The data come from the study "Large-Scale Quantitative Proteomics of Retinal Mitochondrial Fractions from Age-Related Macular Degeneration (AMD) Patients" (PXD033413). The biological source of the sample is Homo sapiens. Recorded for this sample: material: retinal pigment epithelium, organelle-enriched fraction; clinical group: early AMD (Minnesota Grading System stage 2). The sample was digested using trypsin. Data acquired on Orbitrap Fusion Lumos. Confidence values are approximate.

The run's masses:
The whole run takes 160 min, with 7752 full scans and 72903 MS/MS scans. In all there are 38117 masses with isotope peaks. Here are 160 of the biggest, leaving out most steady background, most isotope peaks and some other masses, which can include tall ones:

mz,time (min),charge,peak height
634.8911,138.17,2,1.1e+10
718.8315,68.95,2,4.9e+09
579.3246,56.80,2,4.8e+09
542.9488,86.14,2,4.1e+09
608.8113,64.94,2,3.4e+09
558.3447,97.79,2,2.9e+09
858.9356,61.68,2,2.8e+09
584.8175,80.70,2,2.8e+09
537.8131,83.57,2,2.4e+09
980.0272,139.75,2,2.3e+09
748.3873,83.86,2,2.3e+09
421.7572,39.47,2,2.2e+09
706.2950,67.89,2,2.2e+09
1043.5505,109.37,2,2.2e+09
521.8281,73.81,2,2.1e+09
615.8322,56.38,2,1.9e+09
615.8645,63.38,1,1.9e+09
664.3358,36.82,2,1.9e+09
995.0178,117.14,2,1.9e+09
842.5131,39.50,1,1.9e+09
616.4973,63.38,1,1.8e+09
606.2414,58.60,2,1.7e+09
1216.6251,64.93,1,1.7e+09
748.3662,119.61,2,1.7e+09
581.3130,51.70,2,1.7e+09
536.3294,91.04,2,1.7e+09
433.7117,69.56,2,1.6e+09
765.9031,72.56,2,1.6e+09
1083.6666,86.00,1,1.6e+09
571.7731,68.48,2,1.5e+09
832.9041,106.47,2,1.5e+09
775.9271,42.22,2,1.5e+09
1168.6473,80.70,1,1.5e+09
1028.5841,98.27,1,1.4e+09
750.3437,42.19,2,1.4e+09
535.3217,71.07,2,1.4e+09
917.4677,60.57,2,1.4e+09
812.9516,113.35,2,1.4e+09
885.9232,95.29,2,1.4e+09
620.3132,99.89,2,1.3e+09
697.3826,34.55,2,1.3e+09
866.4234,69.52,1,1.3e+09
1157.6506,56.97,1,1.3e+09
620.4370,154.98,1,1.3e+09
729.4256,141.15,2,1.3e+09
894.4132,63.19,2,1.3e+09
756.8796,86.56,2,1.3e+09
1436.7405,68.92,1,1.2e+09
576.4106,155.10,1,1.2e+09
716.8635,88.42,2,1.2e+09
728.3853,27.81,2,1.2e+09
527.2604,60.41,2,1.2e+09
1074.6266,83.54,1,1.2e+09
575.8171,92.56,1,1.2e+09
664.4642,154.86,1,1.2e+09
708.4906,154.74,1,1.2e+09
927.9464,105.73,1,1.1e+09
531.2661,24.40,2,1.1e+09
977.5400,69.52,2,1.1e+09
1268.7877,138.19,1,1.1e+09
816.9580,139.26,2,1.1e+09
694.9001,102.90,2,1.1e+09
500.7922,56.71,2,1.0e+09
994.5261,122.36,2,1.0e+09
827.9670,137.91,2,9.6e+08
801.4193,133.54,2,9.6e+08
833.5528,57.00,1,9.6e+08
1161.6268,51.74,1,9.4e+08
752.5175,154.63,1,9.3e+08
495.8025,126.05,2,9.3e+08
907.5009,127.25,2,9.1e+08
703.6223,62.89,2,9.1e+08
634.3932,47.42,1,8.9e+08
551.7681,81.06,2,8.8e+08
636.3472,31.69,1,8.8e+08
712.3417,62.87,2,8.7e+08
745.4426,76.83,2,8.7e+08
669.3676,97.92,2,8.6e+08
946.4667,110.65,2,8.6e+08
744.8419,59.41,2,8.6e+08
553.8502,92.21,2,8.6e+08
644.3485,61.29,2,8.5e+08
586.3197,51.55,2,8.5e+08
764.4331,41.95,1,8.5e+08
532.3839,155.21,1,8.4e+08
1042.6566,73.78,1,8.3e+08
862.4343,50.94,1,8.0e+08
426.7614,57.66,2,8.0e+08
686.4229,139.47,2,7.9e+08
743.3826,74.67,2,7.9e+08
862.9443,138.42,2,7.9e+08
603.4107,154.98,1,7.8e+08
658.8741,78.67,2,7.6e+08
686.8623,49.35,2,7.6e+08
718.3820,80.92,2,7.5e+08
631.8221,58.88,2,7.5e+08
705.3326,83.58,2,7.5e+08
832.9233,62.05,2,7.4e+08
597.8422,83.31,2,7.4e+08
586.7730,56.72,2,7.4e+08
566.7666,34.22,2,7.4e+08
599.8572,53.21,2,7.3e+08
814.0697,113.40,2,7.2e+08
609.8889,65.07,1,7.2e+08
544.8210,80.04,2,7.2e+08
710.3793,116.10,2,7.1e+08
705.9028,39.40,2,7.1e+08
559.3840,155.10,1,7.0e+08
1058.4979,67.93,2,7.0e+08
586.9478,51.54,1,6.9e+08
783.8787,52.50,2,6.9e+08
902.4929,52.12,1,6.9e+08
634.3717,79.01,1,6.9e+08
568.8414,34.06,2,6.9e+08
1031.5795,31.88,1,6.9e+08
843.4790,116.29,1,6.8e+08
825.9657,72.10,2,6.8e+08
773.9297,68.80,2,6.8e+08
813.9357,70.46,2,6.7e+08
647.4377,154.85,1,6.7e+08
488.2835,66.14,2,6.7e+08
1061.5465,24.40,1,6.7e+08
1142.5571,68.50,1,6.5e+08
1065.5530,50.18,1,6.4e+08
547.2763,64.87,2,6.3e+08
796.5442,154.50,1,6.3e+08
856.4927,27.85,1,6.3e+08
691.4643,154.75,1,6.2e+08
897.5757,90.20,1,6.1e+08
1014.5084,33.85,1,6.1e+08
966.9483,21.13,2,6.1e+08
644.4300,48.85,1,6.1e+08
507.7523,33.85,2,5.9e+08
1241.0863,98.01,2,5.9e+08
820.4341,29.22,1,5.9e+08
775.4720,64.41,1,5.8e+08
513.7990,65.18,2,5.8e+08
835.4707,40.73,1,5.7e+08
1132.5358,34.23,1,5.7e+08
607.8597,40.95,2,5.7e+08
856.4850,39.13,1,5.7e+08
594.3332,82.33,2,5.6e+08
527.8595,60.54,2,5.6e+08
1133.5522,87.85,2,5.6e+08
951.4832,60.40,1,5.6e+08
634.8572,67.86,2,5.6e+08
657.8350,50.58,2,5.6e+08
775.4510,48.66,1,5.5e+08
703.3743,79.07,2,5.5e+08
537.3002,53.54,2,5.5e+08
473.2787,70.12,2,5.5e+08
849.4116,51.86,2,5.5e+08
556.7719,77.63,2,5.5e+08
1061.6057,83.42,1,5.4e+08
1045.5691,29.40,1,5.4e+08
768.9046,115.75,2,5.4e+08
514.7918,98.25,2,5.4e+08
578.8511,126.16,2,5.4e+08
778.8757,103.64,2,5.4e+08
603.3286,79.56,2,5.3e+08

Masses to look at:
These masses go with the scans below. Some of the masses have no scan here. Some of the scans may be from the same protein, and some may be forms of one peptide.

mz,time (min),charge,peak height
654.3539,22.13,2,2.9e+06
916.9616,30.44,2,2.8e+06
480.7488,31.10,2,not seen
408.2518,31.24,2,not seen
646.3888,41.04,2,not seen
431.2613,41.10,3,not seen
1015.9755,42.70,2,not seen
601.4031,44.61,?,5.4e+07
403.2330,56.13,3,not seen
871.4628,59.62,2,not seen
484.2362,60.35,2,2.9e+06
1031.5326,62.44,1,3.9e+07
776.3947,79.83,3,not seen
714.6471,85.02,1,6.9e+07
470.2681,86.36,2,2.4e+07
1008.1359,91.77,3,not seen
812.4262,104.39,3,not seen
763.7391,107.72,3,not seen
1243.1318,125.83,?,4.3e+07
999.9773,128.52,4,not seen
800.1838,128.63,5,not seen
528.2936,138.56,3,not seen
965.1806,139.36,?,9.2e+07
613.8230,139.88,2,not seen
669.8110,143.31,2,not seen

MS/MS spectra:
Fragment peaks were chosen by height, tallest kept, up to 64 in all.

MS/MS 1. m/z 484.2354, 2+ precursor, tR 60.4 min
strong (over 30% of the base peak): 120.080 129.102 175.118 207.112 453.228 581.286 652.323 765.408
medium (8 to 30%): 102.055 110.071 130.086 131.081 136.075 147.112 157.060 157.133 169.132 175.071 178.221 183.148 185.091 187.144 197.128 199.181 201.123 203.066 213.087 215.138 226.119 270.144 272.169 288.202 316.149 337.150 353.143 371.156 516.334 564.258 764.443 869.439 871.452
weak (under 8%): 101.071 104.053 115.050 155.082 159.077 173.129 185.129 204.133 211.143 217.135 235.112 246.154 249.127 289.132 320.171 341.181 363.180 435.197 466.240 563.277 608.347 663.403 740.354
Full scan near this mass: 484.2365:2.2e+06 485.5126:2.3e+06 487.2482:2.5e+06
Likeliest peptide: SDLAQFMR
Confidence in the match: 99%
Marked peaks: 101.07 [imm(Q)]; 104.05 [imm(M)]; 120.08 [imm(F)]; 157.13 [int. LA-CO]; 175.07 [a2]; 175.12 [y1]; 185.13 [int. LA]; 203.07 [b2]; 289.13 [y2-NH3]; 316.15 [b3]; 453.23 [y3]; 563.28 [y4-H2O]; 564.26 [y4-NH3]; 581.29 [y4]; 652.32 [y5]; 765.41 [y6]

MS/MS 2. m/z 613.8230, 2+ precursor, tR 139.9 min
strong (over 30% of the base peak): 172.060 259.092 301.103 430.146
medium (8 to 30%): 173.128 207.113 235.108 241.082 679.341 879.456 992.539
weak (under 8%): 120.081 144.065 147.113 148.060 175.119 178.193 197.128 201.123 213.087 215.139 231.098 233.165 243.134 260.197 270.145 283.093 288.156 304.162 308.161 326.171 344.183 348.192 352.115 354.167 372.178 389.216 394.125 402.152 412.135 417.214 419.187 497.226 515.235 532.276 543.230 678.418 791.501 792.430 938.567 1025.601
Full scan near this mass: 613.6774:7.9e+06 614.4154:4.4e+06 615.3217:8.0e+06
Likeliest peptide: SFLSLFLDER
Confidence in the match: 99%
Marked peaks: 120.08 [imm(F)]; 175.12 [y1]; 207.11 [a2]; 235.11 [b2]; 304.16 [y2]; 348.19 [b3]; 417.21 [b4-H2O]; 419.19 [y3]; 532.28 [y4]; 679.34 [y5]; 792.43 [y6]; 879.46 [y7]; 992.54 [y8]

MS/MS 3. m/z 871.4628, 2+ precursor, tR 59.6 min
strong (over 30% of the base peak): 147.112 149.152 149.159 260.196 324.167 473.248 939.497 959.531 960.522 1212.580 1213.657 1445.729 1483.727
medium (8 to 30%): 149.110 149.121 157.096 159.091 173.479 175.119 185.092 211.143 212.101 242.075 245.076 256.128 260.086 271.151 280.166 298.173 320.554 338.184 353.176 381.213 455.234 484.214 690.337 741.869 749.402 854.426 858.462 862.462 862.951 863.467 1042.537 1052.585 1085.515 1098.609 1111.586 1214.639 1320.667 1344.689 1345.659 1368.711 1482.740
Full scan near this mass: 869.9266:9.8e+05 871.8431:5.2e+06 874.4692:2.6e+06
Likeliest peptide: NRPSNKLEIWEDLK
Confidence in the match: 90%
Marked peaks: 147.11 [y1]; 159.09 [imm(W)]; 260.20 [y2]; 271.15 [b2]; 455.23 [b4]; 690.34 [y5]; 741.87 [b12(2+)]; 862.46 [precursor-H2O(2+)]; 862.95 [precursor-NH3(2+)]; 939.50 [b8]; 1052.59 [b9]; 1482.74 [b12]
Probably mixed in: SPLTMDQIRPNTELK/2 at m/z 871.96, with 185.09 [b2]; 298.17 [b3]; 1042.54 [b9]; 1213.66 [y10]; 1344.69 [y11]; 1445.73 [y12]

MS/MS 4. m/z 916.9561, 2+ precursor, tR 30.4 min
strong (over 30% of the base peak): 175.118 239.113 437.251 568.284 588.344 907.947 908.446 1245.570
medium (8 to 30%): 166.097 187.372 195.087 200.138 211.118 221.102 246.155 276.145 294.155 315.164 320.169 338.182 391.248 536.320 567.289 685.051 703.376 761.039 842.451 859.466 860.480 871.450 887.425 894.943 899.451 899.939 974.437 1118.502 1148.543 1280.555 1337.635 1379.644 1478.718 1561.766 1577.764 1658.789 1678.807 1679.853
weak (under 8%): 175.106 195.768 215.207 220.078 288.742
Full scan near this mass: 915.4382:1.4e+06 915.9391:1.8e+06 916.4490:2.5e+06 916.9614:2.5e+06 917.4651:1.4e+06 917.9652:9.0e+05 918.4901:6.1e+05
Likeliest peptide: HTVVVYC[Carbamidomethyl]DRDTQLAR
Confidence in the match: 99%
Marked peaks: 175.12 [y1]; 211.12 [a2]; 221.10 [b2-H2O]; 239.11 [b2]; 246.16 [y2]; 320.17 [b3-H2O]; 338.18 [b3]; 437.25 [b4]; 536.32 [b5]; 588.34 [y5]; 703.38 [y6]; 842.45 [y7-NH3]; 859.47 [y7]; 907.95 [precursor-H2O(2+)]; 908.45 [precursor-NH3(2+)]; 974.44 [b8]; 1245.57 [b10]; 1280.56 [y10-NH3]; 1379.64 [y11-NH3]; 1478.72 [y12-NH3]; 1577.76 [y13-NH3]; 1658.79 [b14]; 1678.81 [y14-NH3]

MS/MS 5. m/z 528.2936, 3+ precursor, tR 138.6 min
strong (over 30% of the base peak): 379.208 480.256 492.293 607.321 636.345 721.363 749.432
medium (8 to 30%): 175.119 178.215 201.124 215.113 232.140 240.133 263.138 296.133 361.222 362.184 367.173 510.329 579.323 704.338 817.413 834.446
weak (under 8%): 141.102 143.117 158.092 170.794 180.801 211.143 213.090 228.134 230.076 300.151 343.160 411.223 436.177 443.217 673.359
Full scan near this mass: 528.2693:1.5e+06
Likeliest peptide: SAHALVGLLNDLFGR
Confidence in the match: 99%
Marked peaks: 158.09 [y1-NH3]; 175.12 [y1]; 215.11 [y2-NH3]; 228.13 [int. LN]; 230.08 [int. ND]; 232.14 [y2]; 296.13 [b3]; 343.16 [int. LND]; 362.18 [y3-NH3]; 367.17 [b4]; 379.21 [y3]; 480.26 [b5]; 492.29 [y4]; 579.32 [b6]; 607.32 [y5]; 636.35 [b7]; 704.34 [y6-NH3]; 721.36 [y6]; 749.43 [b8]; 817.41 [y7-NH3]; 834.45 [y7]

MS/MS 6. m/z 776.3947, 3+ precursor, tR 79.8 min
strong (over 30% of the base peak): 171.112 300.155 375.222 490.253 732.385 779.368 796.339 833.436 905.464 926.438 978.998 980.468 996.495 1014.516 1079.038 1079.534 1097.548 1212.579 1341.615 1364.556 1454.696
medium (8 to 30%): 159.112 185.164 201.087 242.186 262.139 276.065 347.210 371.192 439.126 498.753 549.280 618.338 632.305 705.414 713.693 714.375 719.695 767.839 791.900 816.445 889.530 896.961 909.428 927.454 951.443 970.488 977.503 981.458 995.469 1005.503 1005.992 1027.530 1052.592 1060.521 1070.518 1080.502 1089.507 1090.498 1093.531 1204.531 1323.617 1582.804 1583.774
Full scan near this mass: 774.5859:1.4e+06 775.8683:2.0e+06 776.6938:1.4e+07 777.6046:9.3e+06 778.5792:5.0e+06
Likeliest peptide: GLEAFGGLKLEDTYTNKDLDK
Confidence in the match: 99%
Marked peaks: 171.11 [b2]; 201.09 [int. EA]; 242.19 [int. LK]; 262.14 [y2]; 300.16 [b3]; 371.19 [b4]; 375.22 [y3]; 490.25 [y4]; 498.75 [y8(2+)]; 549.28 [y9(2+)]; 618.34 [y5]; 632.31 [b7]; 714.38 [y6-H2O]; 719.70 [y19(3+)]; 732.39 [y6]; 791.90 [y13(2+)]; 833.44 [y7]; 905.46 [y16(2+)]; 970.49 [y17-NH3(2+)]; 979.00 [y17(2+)]; 996.50 [y8]; 1005.50 [y18-H2O(2+)]; 1005.99 [y18-NH3(2+)]; 1014.52 [y18(2+)]; 1070.52 [y19-NH3(2+)]; 1079.04 [y19(2+)]; 1079.53 [y9-H2O]; 1097.55 [y9]; 1212.58 [y10]; 1323.62 [y11-H2O]; 1341.62 [y11]; 1454.70 [y12]; 1582.80 [y13]

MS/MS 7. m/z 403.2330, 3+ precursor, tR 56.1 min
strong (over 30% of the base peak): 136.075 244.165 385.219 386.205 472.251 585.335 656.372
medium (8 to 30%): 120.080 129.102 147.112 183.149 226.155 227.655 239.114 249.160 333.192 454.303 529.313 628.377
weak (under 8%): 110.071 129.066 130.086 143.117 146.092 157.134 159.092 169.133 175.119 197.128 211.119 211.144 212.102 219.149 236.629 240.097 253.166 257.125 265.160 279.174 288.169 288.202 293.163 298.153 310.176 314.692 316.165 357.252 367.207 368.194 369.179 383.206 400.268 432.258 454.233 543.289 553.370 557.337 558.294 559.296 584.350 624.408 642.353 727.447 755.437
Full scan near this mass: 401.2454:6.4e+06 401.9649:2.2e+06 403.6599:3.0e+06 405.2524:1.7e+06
Likeliest peptide: unknown

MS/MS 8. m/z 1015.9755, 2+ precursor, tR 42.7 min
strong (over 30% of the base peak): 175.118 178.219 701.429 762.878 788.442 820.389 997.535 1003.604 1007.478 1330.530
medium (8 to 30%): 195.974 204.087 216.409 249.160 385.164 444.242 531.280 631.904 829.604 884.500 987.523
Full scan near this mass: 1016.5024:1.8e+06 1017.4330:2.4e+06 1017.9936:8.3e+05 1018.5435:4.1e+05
Likeliest peptide: YLDDRYEMEDGKVIER
Confidence in the match: 90%
Marked peaks: 175.12 [y1]; 249.16 [a2]; 701.43 [y6]; 762.88 [y12(2+)]; 820.39 [y13(2+)]; 1330.53 [b10]

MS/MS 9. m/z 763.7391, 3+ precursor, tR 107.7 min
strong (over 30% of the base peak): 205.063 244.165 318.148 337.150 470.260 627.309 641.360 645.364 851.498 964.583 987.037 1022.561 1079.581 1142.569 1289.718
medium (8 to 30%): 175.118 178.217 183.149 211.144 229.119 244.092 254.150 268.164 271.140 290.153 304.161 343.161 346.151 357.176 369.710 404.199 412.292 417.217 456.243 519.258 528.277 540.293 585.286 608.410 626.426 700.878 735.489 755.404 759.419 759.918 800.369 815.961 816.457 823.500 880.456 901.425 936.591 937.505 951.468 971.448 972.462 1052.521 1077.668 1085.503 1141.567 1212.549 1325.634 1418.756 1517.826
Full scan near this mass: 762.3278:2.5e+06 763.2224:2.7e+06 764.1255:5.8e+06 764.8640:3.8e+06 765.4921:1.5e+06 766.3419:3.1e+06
Likeliest peptide: REELIPLILC[Carbamidomethyl]TAC[Carbamidomethyl]LHPEPK
Confidence in the match: 99%
Marked peaks: 244.17 [y2]; 304.16 [y5(2+)]; 369.71 [b6(2+)]; 470.26 [y4]; 528.28 [b4]; 641.36 [b5]; 823.50 [a7]; 851.50 [b7]; 936.59 [a8]; 951.47 [y8]; 964.58 [b8]; 1052.52 [y9]; 1077.67 [b9]; 1212.55 [y10]; 1325.63 [y11]
Probably mixed in: M[Oxidation]GLVDQLVEPLGPGLKPPEER/3 at m/z 764.07, with 175.12 [y1]; 205.06 [b2]; 318.15 [b3]; 417.22 [b4]; 627.31 [y5]; 755.40 [y6]; 1022.56 [y9]; 1079.58 [y10]; 1289.72 [y12]; 1418.76 [y13]; 1517.83 [y14]

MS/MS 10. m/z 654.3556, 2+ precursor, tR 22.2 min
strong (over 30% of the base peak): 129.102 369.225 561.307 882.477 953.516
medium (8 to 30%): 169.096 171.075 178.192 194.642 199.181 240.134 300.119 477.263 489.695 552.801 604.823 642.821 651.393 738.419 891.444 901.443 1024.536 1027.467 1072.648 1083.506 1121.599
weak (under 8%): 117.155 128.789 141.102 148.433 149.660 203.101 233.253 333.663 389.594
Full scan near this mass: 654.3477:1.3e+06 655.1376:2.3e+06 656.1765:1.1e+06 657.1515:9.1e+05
Likeliest peptide: VSPAAGSSPGKPPR
Confidence in the match: 99%
Marked peaks: 169.10 [b2-H2O]; 240.13 [int. PAA]; 369.23 [y3]; 477.26 [y10(2+)]; 552.80 [y12-NH3(2+)]; 561.31 [y12(2+)]; 604.82 [y13(2+)]; 651.39 [y6]; 738.42 [y7]; 882.48 [y9]; 953.52 [y10]; 1121.60 [y12]

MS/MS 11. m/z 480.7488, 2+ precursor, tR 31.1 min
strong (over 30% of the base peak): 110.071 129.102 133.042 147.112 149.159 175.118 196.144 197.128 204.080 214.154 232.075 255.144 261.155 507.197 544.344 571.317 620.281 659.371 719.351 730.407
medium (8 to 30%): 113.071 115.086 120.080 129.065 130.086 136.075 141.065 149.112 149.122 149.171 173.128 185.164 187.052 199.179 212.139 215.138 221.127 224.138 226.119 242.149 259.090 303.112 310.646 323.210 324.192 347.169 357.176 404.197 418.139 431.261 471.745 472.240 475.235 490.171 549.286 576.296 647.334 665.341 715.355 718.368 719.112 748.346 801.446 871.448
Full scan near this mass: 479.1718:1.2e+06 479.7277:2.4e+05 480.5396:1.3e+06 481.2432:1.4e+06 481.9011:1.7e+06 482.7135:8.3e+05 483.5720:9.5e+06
Likeliest peptide: QIVIC[Carbamidomethyl]GDR
Confidence in the match: 99%
Marked peaks: 133.04 [imm(C(cam))]; 175.12 [y1]; 214.15 [a2]; 224.14 [b2-H2O]; 242.15 [b2]; 310.65 [y5(2+)]; 323.21 [b3-H2O]; 324.19 [b3-NH3]; 347.17 [y3]; 471.75 [precursor-H2O(2+)]; 472.24 [precursor-NH3(2+)]; 490.17 [y4-NH3]; 507.20 [y4]; 620.28 [y5]; 719.35 [y6]

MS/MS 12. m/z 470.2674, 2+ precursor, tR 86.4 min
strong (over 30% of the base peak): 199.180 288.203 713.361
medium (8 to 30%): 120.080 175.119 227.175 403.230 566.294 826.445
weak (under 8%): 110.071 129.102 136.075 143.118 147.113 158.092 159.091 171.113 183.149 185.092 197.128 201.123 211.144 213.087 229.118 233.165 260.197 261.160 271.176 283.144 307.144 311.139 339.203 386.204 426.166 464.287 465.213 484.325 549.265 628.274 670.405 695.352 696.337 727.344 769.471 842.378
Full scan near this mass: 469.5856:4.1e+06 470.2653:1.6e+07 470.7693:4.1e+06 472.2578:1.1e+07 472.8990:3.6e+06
Likeliest peptide: LIFYDLR
Confidence in the match: 98%
Marked peaks: 120.08 [imm(F)]; 136.08 [imm(Y)]; 158.09 [y1-NH3]; 175.12 [y1]; 199.18 [a2]; 201.12 [int. DL-CO]; 227.18 [b2]; 229.12 [int. DL]; 233.17 [int. IF-CO]; 261.16 [int. IF]; 271.18 [y2-NH3]; 283.14 [int. FY-CO]; 288.20 [y2]; 311.14 [int. FY]; 386.20 [y3-NH3]; 403.23 [y3]; 426.17 [int. FYD]; 549.27 [y4-NH3]; 566.29 [y4]; 695.35 [y5-H2O]; 696.34 [y5-NH3]; 713.36 [y5]; 826.45 [y6]

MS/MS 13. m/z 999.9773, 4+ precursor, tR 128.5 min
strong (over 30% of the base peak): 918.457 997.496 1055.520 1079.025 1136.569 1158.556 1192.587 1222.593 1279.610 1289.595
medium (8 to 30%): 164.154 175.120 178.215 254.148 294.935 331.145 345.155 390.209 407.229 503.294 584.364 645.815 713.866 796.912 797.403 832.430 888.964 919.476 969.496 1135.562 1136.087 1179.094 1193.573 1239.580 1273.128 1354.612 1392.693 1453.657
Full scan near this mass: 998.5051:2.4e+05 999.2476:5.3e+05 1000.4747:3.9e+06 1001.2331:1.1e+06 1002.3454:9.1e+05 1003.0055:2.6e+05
Likeliest peptide: ASLYLSTHNGNMYTSSLYGC[Carbamidomethyl]LASLLSHHSAQELAGSR
Confidence in the match: 99%
Marked peaks: 175.12 [y1]; 254.15 [b3-H2O]; 331.15 [int. GC[Carbamidomethyl]L]; 390.21 [y4]; 503.29 [y5]; 796.91 [y15(2+)]; 832.43 [y16(2+)]; 888.96 [y17(2+)]; 918.46 [y9]; 997.50 [y19(2+)]; 1055.52 [y10]; 1079.03 [y20(2+)]; 1135.56 [y21(2+)]; 1158.56 [b11]; 1179.09 [y22(2+)]; 1192.59 [y11]; 1222.59 [y23(2+)]; 1273.13 [y24(2+)]; 1279.61 [y12]; 1289.60 [b12]; 1392.69 [y13]

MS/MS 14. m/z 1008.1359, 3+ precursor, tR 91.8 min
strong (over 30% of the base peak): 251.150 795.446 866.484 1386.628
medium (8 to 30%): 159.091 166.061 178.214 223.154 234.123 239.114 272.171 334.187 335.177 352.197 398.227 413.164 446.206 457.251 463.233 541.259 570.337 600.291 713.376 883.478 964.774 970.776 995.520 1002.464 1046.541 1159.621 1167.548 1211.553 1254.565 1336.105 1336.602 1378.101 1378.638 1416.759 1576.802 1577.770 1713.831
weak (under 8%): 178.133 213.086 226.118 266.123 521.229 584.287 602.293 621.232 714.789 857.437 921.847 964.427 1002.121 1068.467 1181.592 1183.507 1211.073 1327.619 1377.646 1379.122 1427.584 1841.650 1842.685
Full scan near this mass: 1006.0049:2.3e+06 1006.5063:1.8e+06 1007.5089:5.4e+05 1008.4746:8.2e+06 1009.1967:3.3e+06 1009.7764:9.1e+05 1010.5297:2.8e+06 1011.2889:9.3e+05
Likeliest peptide: IHTYSSPTFC[Carbamidomethyl]DHC[Carbamidomethyl]GSLLYGLIHQGMK
Confidence in the match: 99%
Marked peaks: 223.15 [a2]; 239.11 [int. HT]; 251.15 [b2]; 266.12 [int. HQ]; 334.19 [b3-H2O]; 335.18 [y3]; 352.20 [b3]; 446.21 [y4-NH3]; 463.23 [y4]; 584.29 [b5-H2O]; 600.29 [y5]; 602.29 [b5]; 621.23 [int. PTFC[Carbamidomethyl]D]; 713.38 [y6]; 857.44 [y15(2+)]; 883.48 [y8]; 1002.12 [precursor-H2O(3+)]; 1002.46 [precursor-NH3(3+)]; 1046.54 [y9]; 1159.62 [y10]; 1167.55 [y20(2+)]; 1211.07 [y21(2+)]; 1254.57 [y22(2+)]; 1336.11 [y23(2+)]; 1336.60 [y23(2+) iso1]; 1377.65 [y24-H2O(2+)]; 1378.10 [y24-NH3(2+)]; 1386.63 [y24(2+)]; 1416.76 [y13]; 1576.80 [y14]; 1713.83 [y15]

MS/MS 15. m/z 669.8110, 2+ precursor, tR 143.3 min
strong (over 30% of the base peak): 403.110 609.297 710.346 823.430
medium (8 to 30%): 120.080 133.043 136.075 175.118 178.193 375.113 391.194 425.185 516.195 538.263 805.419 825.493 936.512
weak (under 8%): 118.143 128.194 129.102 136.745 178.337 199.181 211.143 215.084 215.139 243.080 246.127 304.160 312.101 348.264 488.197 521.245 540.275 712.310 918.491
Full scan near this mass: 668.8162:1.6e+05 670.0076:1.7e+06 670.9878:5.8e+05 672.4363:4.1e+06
Likeliest peptide: C[Pyro-carbamidomethyl]VC[Carbamidomethyl]LLTAFSER
Confidence in the match: 75%
Marked peaks: 120.08 [imm(F)]; 133.04 [imm(C(cam))]; 175.12 [y1]; 215.08 [a2]; 215.14 [int. LT]; 243.08 [b2]; 304.16 [y2]; 375.11 [a3]; 391.19 [y3]; 403.11 [b3]; 488.20 [a4]; 516.20 [b4]; 538.26 [y4]; 609.30 [y5]; 710.35 [y6]; 712.31 [b6-H2O]; 805.42 [y7-H2O]; 823.43 [y7]; 936.51 [y8]

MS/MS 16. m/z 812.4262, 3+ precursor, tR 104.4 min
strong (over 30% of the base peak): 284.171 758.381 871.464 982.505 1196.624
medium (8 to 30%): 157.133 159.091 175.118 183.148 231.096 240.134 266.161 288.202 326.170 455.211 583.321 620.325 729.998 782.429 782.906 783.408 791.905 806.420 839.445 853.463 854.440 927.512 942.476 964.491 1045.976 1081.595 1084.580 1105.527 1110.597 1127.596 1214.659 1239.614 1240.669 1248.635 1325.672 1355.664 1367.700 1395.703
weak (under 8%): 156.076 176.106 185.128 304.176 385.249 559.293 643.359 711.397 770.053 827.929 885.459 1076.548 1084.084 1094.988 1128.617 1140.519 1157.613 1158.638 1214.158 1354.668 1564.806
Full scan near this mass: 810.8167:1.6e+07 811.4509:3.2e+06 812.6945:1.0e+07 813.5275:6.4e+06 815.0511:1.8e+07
Likeliest peptide: RFPLEDIPLDEKEAAQWLHK
Confidence in the match: 99%
Marked peaks: 159.09 [imm(W)]; 266.16 [y2-H2O]; 284.17 [y2]; 304.18 [b2]; 326.17 [int. DIP]; 455.21 [int. PLED]; 620.33 [y10(2+)]; 643.36 [b5]; 711.40 [y5]; 758.38 [b6]; 782.43 [y6]; 782.91 [y13(2+)]; 783.41 [y13(2+) iso1]; 791.91 [b13(2+)]; 806.42 [precursor-H2O(3+)]; 839.45 [y14(2+)]; 853.46 [y7]; 854.44 [b7-NH3]; 871.46 [b7]; 964.49 [y8-H2O]; 982.51 [y8]; 1076.55 [b18(2+)]; 1081.60 [b9]; 1110.60 [y9]; 1196.62 [b10]; 1325.67 [b11]; 1354.67 [y11]; 1355.66 [y11 iso1]; 1564.81 [y13]

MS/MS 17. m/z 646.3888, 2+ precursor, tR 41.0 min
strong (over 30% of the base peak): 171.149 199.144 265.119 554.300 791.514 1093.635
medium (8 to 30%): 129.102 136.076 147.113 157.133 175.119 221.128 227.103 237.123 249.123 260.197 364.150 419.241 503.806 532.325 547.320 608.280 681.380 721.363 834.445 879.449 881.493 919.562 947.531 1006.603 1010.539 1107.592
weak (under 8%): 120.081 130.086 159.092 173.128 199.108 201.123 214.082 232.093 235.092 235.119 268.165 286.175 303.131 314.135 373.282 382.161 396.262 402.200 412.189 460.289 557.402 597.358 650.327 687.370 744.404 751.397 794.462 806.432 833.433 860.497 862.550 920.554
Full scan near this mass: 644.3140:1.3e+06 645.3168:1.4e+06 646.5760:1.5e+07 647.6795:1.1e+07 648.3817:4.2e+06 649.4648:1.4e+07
Likeliest peptide: VVSSGAPHAILLK
Confidence in the match: 99%
Marked peaks: 129.10 [y1-H2O]; 130.09 [y1-NH3]; 147.11 [y1]; 171.15 [a2]; 199.14 [b2]; 214.08 [int. SSG-H2O]; 232.09 [int. SSG]; 235.12 [int. PH]; 260.20 [y2]; 268.17 [b3-H2O]; 286.18 [b3]; 303.13 [int. SSGA]; 373.28 [y3]; 396.26 [y7(2+)]; 419.24 [int. PHAI]; 460.29 [y9(2+)]; 503.81 [y10(2+)]; 532.33 [int. PHAIL]; 547.32 [y11(2+)]; 557.40 [y5]; 791.51 [y7]; 862.55 [y8]; 1006.60 [y10]; 1093.64 [y11]

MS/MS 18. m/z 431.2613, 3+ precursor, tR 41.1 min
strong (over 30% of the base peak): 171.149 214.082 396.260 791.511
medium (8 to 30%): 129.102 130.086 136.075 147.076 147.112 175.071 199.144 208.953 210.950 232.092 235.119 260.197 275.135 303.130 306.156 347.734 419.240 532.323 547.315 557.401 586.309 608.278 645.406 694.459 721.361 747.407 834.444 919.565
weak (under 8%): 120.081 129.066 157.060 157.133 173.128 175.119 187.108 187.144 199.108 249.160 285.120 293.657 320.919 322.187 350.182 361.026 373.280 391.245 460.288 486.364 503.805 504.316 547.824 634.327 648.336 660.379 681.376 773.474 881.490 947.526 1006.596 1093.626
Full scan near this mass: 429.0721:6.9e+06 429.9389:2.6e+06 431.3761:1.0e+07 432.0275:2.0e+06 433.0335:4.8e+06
Same neutral mass as scan 17, at another charge and at about the same time. Shared peaks include scan 17's y5, y7, y7(2+), y9(2+), y10, y10(2+), y11 and y11(2+).
Likeliest peptide: VVSSGAPHAILLK
Confidence in the match: 99%
Marked peaks: 129.07 [int. GA]; 129.10 [y1-H2O]; 130.09 [y1-NH3]; 147.08 [int. SS-CO]; 147.11 [y1]; 157.06 [int. SS-H2O]; 171.15 [a2]; 175.07 [int. SS]; 187.11 [int. VS]; 187.14 [y3(2+)]; 199.14 [b2]; 214.08 [int. SSG-H2O]; 232.09 [int. SSG]; 235.12 [int. PH]; 260.20 [y2]; 303.13 [int. SSGA]; 306.16 [int. APH]; 322.19 [int. HAI]; 347.73 [y6(2+)]; 373.28 [y3]; 396.26 [y7(2+)]; 419.24 [int. PHAI]; 460.29 [y9(2+)]; 486.36 [y4]; 503.81 [y10(2+)]; 532.32 [int. PHAIL]; 547.32 [y11(2+)]; 557.40 [y5]; 645.41 [int. PHAILL]; 694.46 [y6]; 791.51 [y7]; 919.57 [y9]; 1006.60 [y10]; 1093.63 [y11]

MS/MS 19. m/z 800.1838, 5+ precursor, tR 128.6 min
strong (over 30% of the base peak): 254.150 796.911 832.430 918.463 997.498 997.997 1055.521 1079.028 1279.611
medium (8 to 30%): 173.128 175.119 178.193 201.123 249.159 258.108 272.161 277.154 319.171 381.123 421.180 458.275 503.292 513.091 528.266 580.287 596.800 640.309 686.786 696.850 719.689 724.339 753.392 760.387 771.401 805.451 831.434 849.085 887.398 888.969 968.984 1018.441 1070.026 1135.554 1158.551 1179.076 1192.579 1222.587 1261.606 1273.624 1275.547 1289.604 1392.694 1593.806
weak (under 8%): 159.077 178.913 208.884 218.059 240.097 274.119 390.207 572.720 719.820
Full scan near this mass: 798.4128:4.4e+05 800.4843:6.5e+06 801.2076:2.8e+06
Same neutral mass as scan 13, at another charge and at about the same time. Recurring here: scan 13's y15(2+), y16(2+), y17(2+), y19(2+), y20(2+), y21(2+), y22(2+) and y23(2+).
Likeliest peptide: ASLYLSTHNGNMYTSSLYGC[Carbamidomethyl]LASLLSHHSAQELAGSR
Confidence in the match: 99%
Marked peaks: 159.08 [b2]; 173.13 [int. SL-CO]; 175.12 [y1]; 201.12 [int. SL]; 218.06 [int. GC[Carbamidomethyl]]; 240.10 [int. QE-H2O]; 249.16 [int. LY-CO]; 254.15 [b3-H2O]; 258.11 [int. QE]; 272.16 [b3]; 274.12 [int. C[Carbamidomethyl]L]; 277.15 [int. LY]; 319.17 [y3]; 381.12 [int. YGC[Carbamidomethyl]]; 390.21 [y4]; 503.29 [y5]; 528.27 [y10(2+)]; 596.80 [y11(2+)]; 640.31 [y12(2+)]; 696.85 [y13(2+)]; 719.69 [y20(3+)]; 753.39 [y14(2+)]; 760.39 [y7]; 796.91 [y15(2+)]; 831.43 [y8]; 832.43 [y16(2+)]; 849.09 [y24(3+)]; 888.97 [y17(2+)]; 918.46 [y9]; 968.98 [y18(2+)]; 997.50 [y19(2+)]; 998.00 [y19(2+) iso1]; 1055.52 [y10]; 1070.03 [y20-H2O(2+)]; 1079.03 [y20(2+)]; 1135.55 [y21(2+)]; 1158.55 [b11]; 1179.08 [y22(2+)]; 1192.58 [y11]; 1222.59 [y23(2+)]; 1261.61 [y12-H2O]; 1279.61 [y12]; 1289.60 [b12]; 1392.69 [y13]

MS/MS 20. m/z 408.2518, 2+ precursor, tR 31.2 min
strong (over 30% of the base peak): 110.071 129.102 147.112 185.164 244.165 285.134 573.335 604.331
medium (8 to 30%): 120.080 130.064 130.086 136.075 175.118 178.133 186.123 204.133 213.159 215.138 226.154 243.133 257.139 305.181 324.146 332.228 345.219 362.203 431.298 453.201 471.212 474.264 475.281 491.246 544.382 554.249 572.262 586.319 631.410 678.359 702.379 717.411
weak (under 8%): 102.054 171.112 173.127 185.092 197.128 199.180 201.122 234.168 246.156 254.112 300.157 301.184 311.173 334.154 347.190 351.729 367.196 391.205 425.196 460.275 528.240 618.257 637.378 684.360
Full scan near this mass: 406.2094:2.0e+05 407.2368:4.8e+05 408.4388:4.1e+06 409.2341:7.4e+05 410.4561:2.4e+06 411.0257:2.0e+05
Likeliest peptide: [Acetyl]-AASLVGKK
Confidence in the match: 90%
Marked peaks: 129.10 [y1-H2O]; 130.09 [y1-NH3]; 147.11 [y1]; 185.09 [b2]; 254.11 [b3-H2O]; 332.23 [y3]; 351.73 [y7(2+)]; 367.20 [b4-H2O]; 431.30 [y4]; 544.38 [y5]; 631.41 [y6]
Probably mixed in: VLLGETGK/2 at m/z 408.74, with 204.13 [y2]; 213.16 [b2]; 305.18 [y3]; 491.25 [y5]; 604.33 [y6]; 717.41 [y7]

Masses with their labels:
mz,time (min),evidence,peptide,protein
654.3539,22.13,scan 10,VSPAAGSSPGKPPR,CST3
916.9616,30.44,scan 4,HTVVVYC[Carbamidomethyl]DRDTQLAR,DCAKD
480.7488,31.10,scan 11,QIVIC[Carbamidomethyl]GDR,SPATA20
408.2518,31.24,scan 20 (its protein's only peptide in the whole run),[Acetyl]-AASLVGKK,ITPA (rests on one peptide)
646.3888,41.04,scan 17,VVSSGAPHAILLK,RETSAT
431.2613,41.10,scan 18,VVSSGAPHAILLK,RETSAT
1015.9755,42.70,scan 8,YLDDRYEMEDGKVIER,ADCY9
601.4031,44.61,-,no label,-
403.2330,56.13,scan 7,no label,-
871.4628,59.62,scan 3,NRPSNKLEIWEDLK,PEX3
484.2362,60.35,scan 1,SDLAQFMR,TPP1
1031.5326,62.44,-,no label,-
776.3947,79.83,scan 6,GLEAFGGLKLEDTYTNKDLDK,HMGCS2
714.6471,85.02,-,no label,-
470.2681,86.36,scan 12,LIFYDLR,KARS1 (or a close relative)
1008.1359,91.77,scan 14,IHTYSSPTFC[Carbamidomethyl]DHC[Carbamidomethyl]GSLLYGLIHQGMK,PRKCB
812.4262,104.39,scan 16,RFPLEDIPLDEKEAAQWLHK,AGPAT3
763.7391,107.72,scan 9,REELIPLILC[Carbamidomethyl]TAC[Carbamidomethyl]LHPEPK,RELCH
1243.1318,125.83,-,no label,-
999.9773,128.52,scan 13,ASLYLSTHNGNMYTSSLYGC[Carbamidomethyl]LASLLSHHSAQELAGSR,HMGCS2
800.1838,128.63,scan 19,ASLYLSTHNGNMYTSSLYGC[Carbamidomethyl]LASLLSHHSAQELAGSR,HMGCS2
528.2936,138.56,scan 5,SAHALVGLLNDLFGR,ADCY9
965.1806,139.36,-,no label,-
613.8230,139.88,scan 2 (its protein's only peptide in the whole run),SFLSLFLDER,DOLK (rests on one peptide)
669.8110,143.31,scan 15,C[Pyro-carbamidomethyl]VC[Carbamidomethyl]LLTAFSER (uncertain),"SPATA20, if the peptide is right"

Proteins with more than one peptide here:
- Scans 5 and 8: 2 peptides of Adenylate cyclase type 9 (ADCY9, O60503). These scans cover residues 411-425 and 538-553 of its 1353 residues.
- Scans 6, 13 and 19: 2 peptides of Hydroxymethylglutaryl-CoA synthase, mitochondrial (HMGCS2, P54868). These scans cover residues 334-354 and 370-406 of its 508 residues.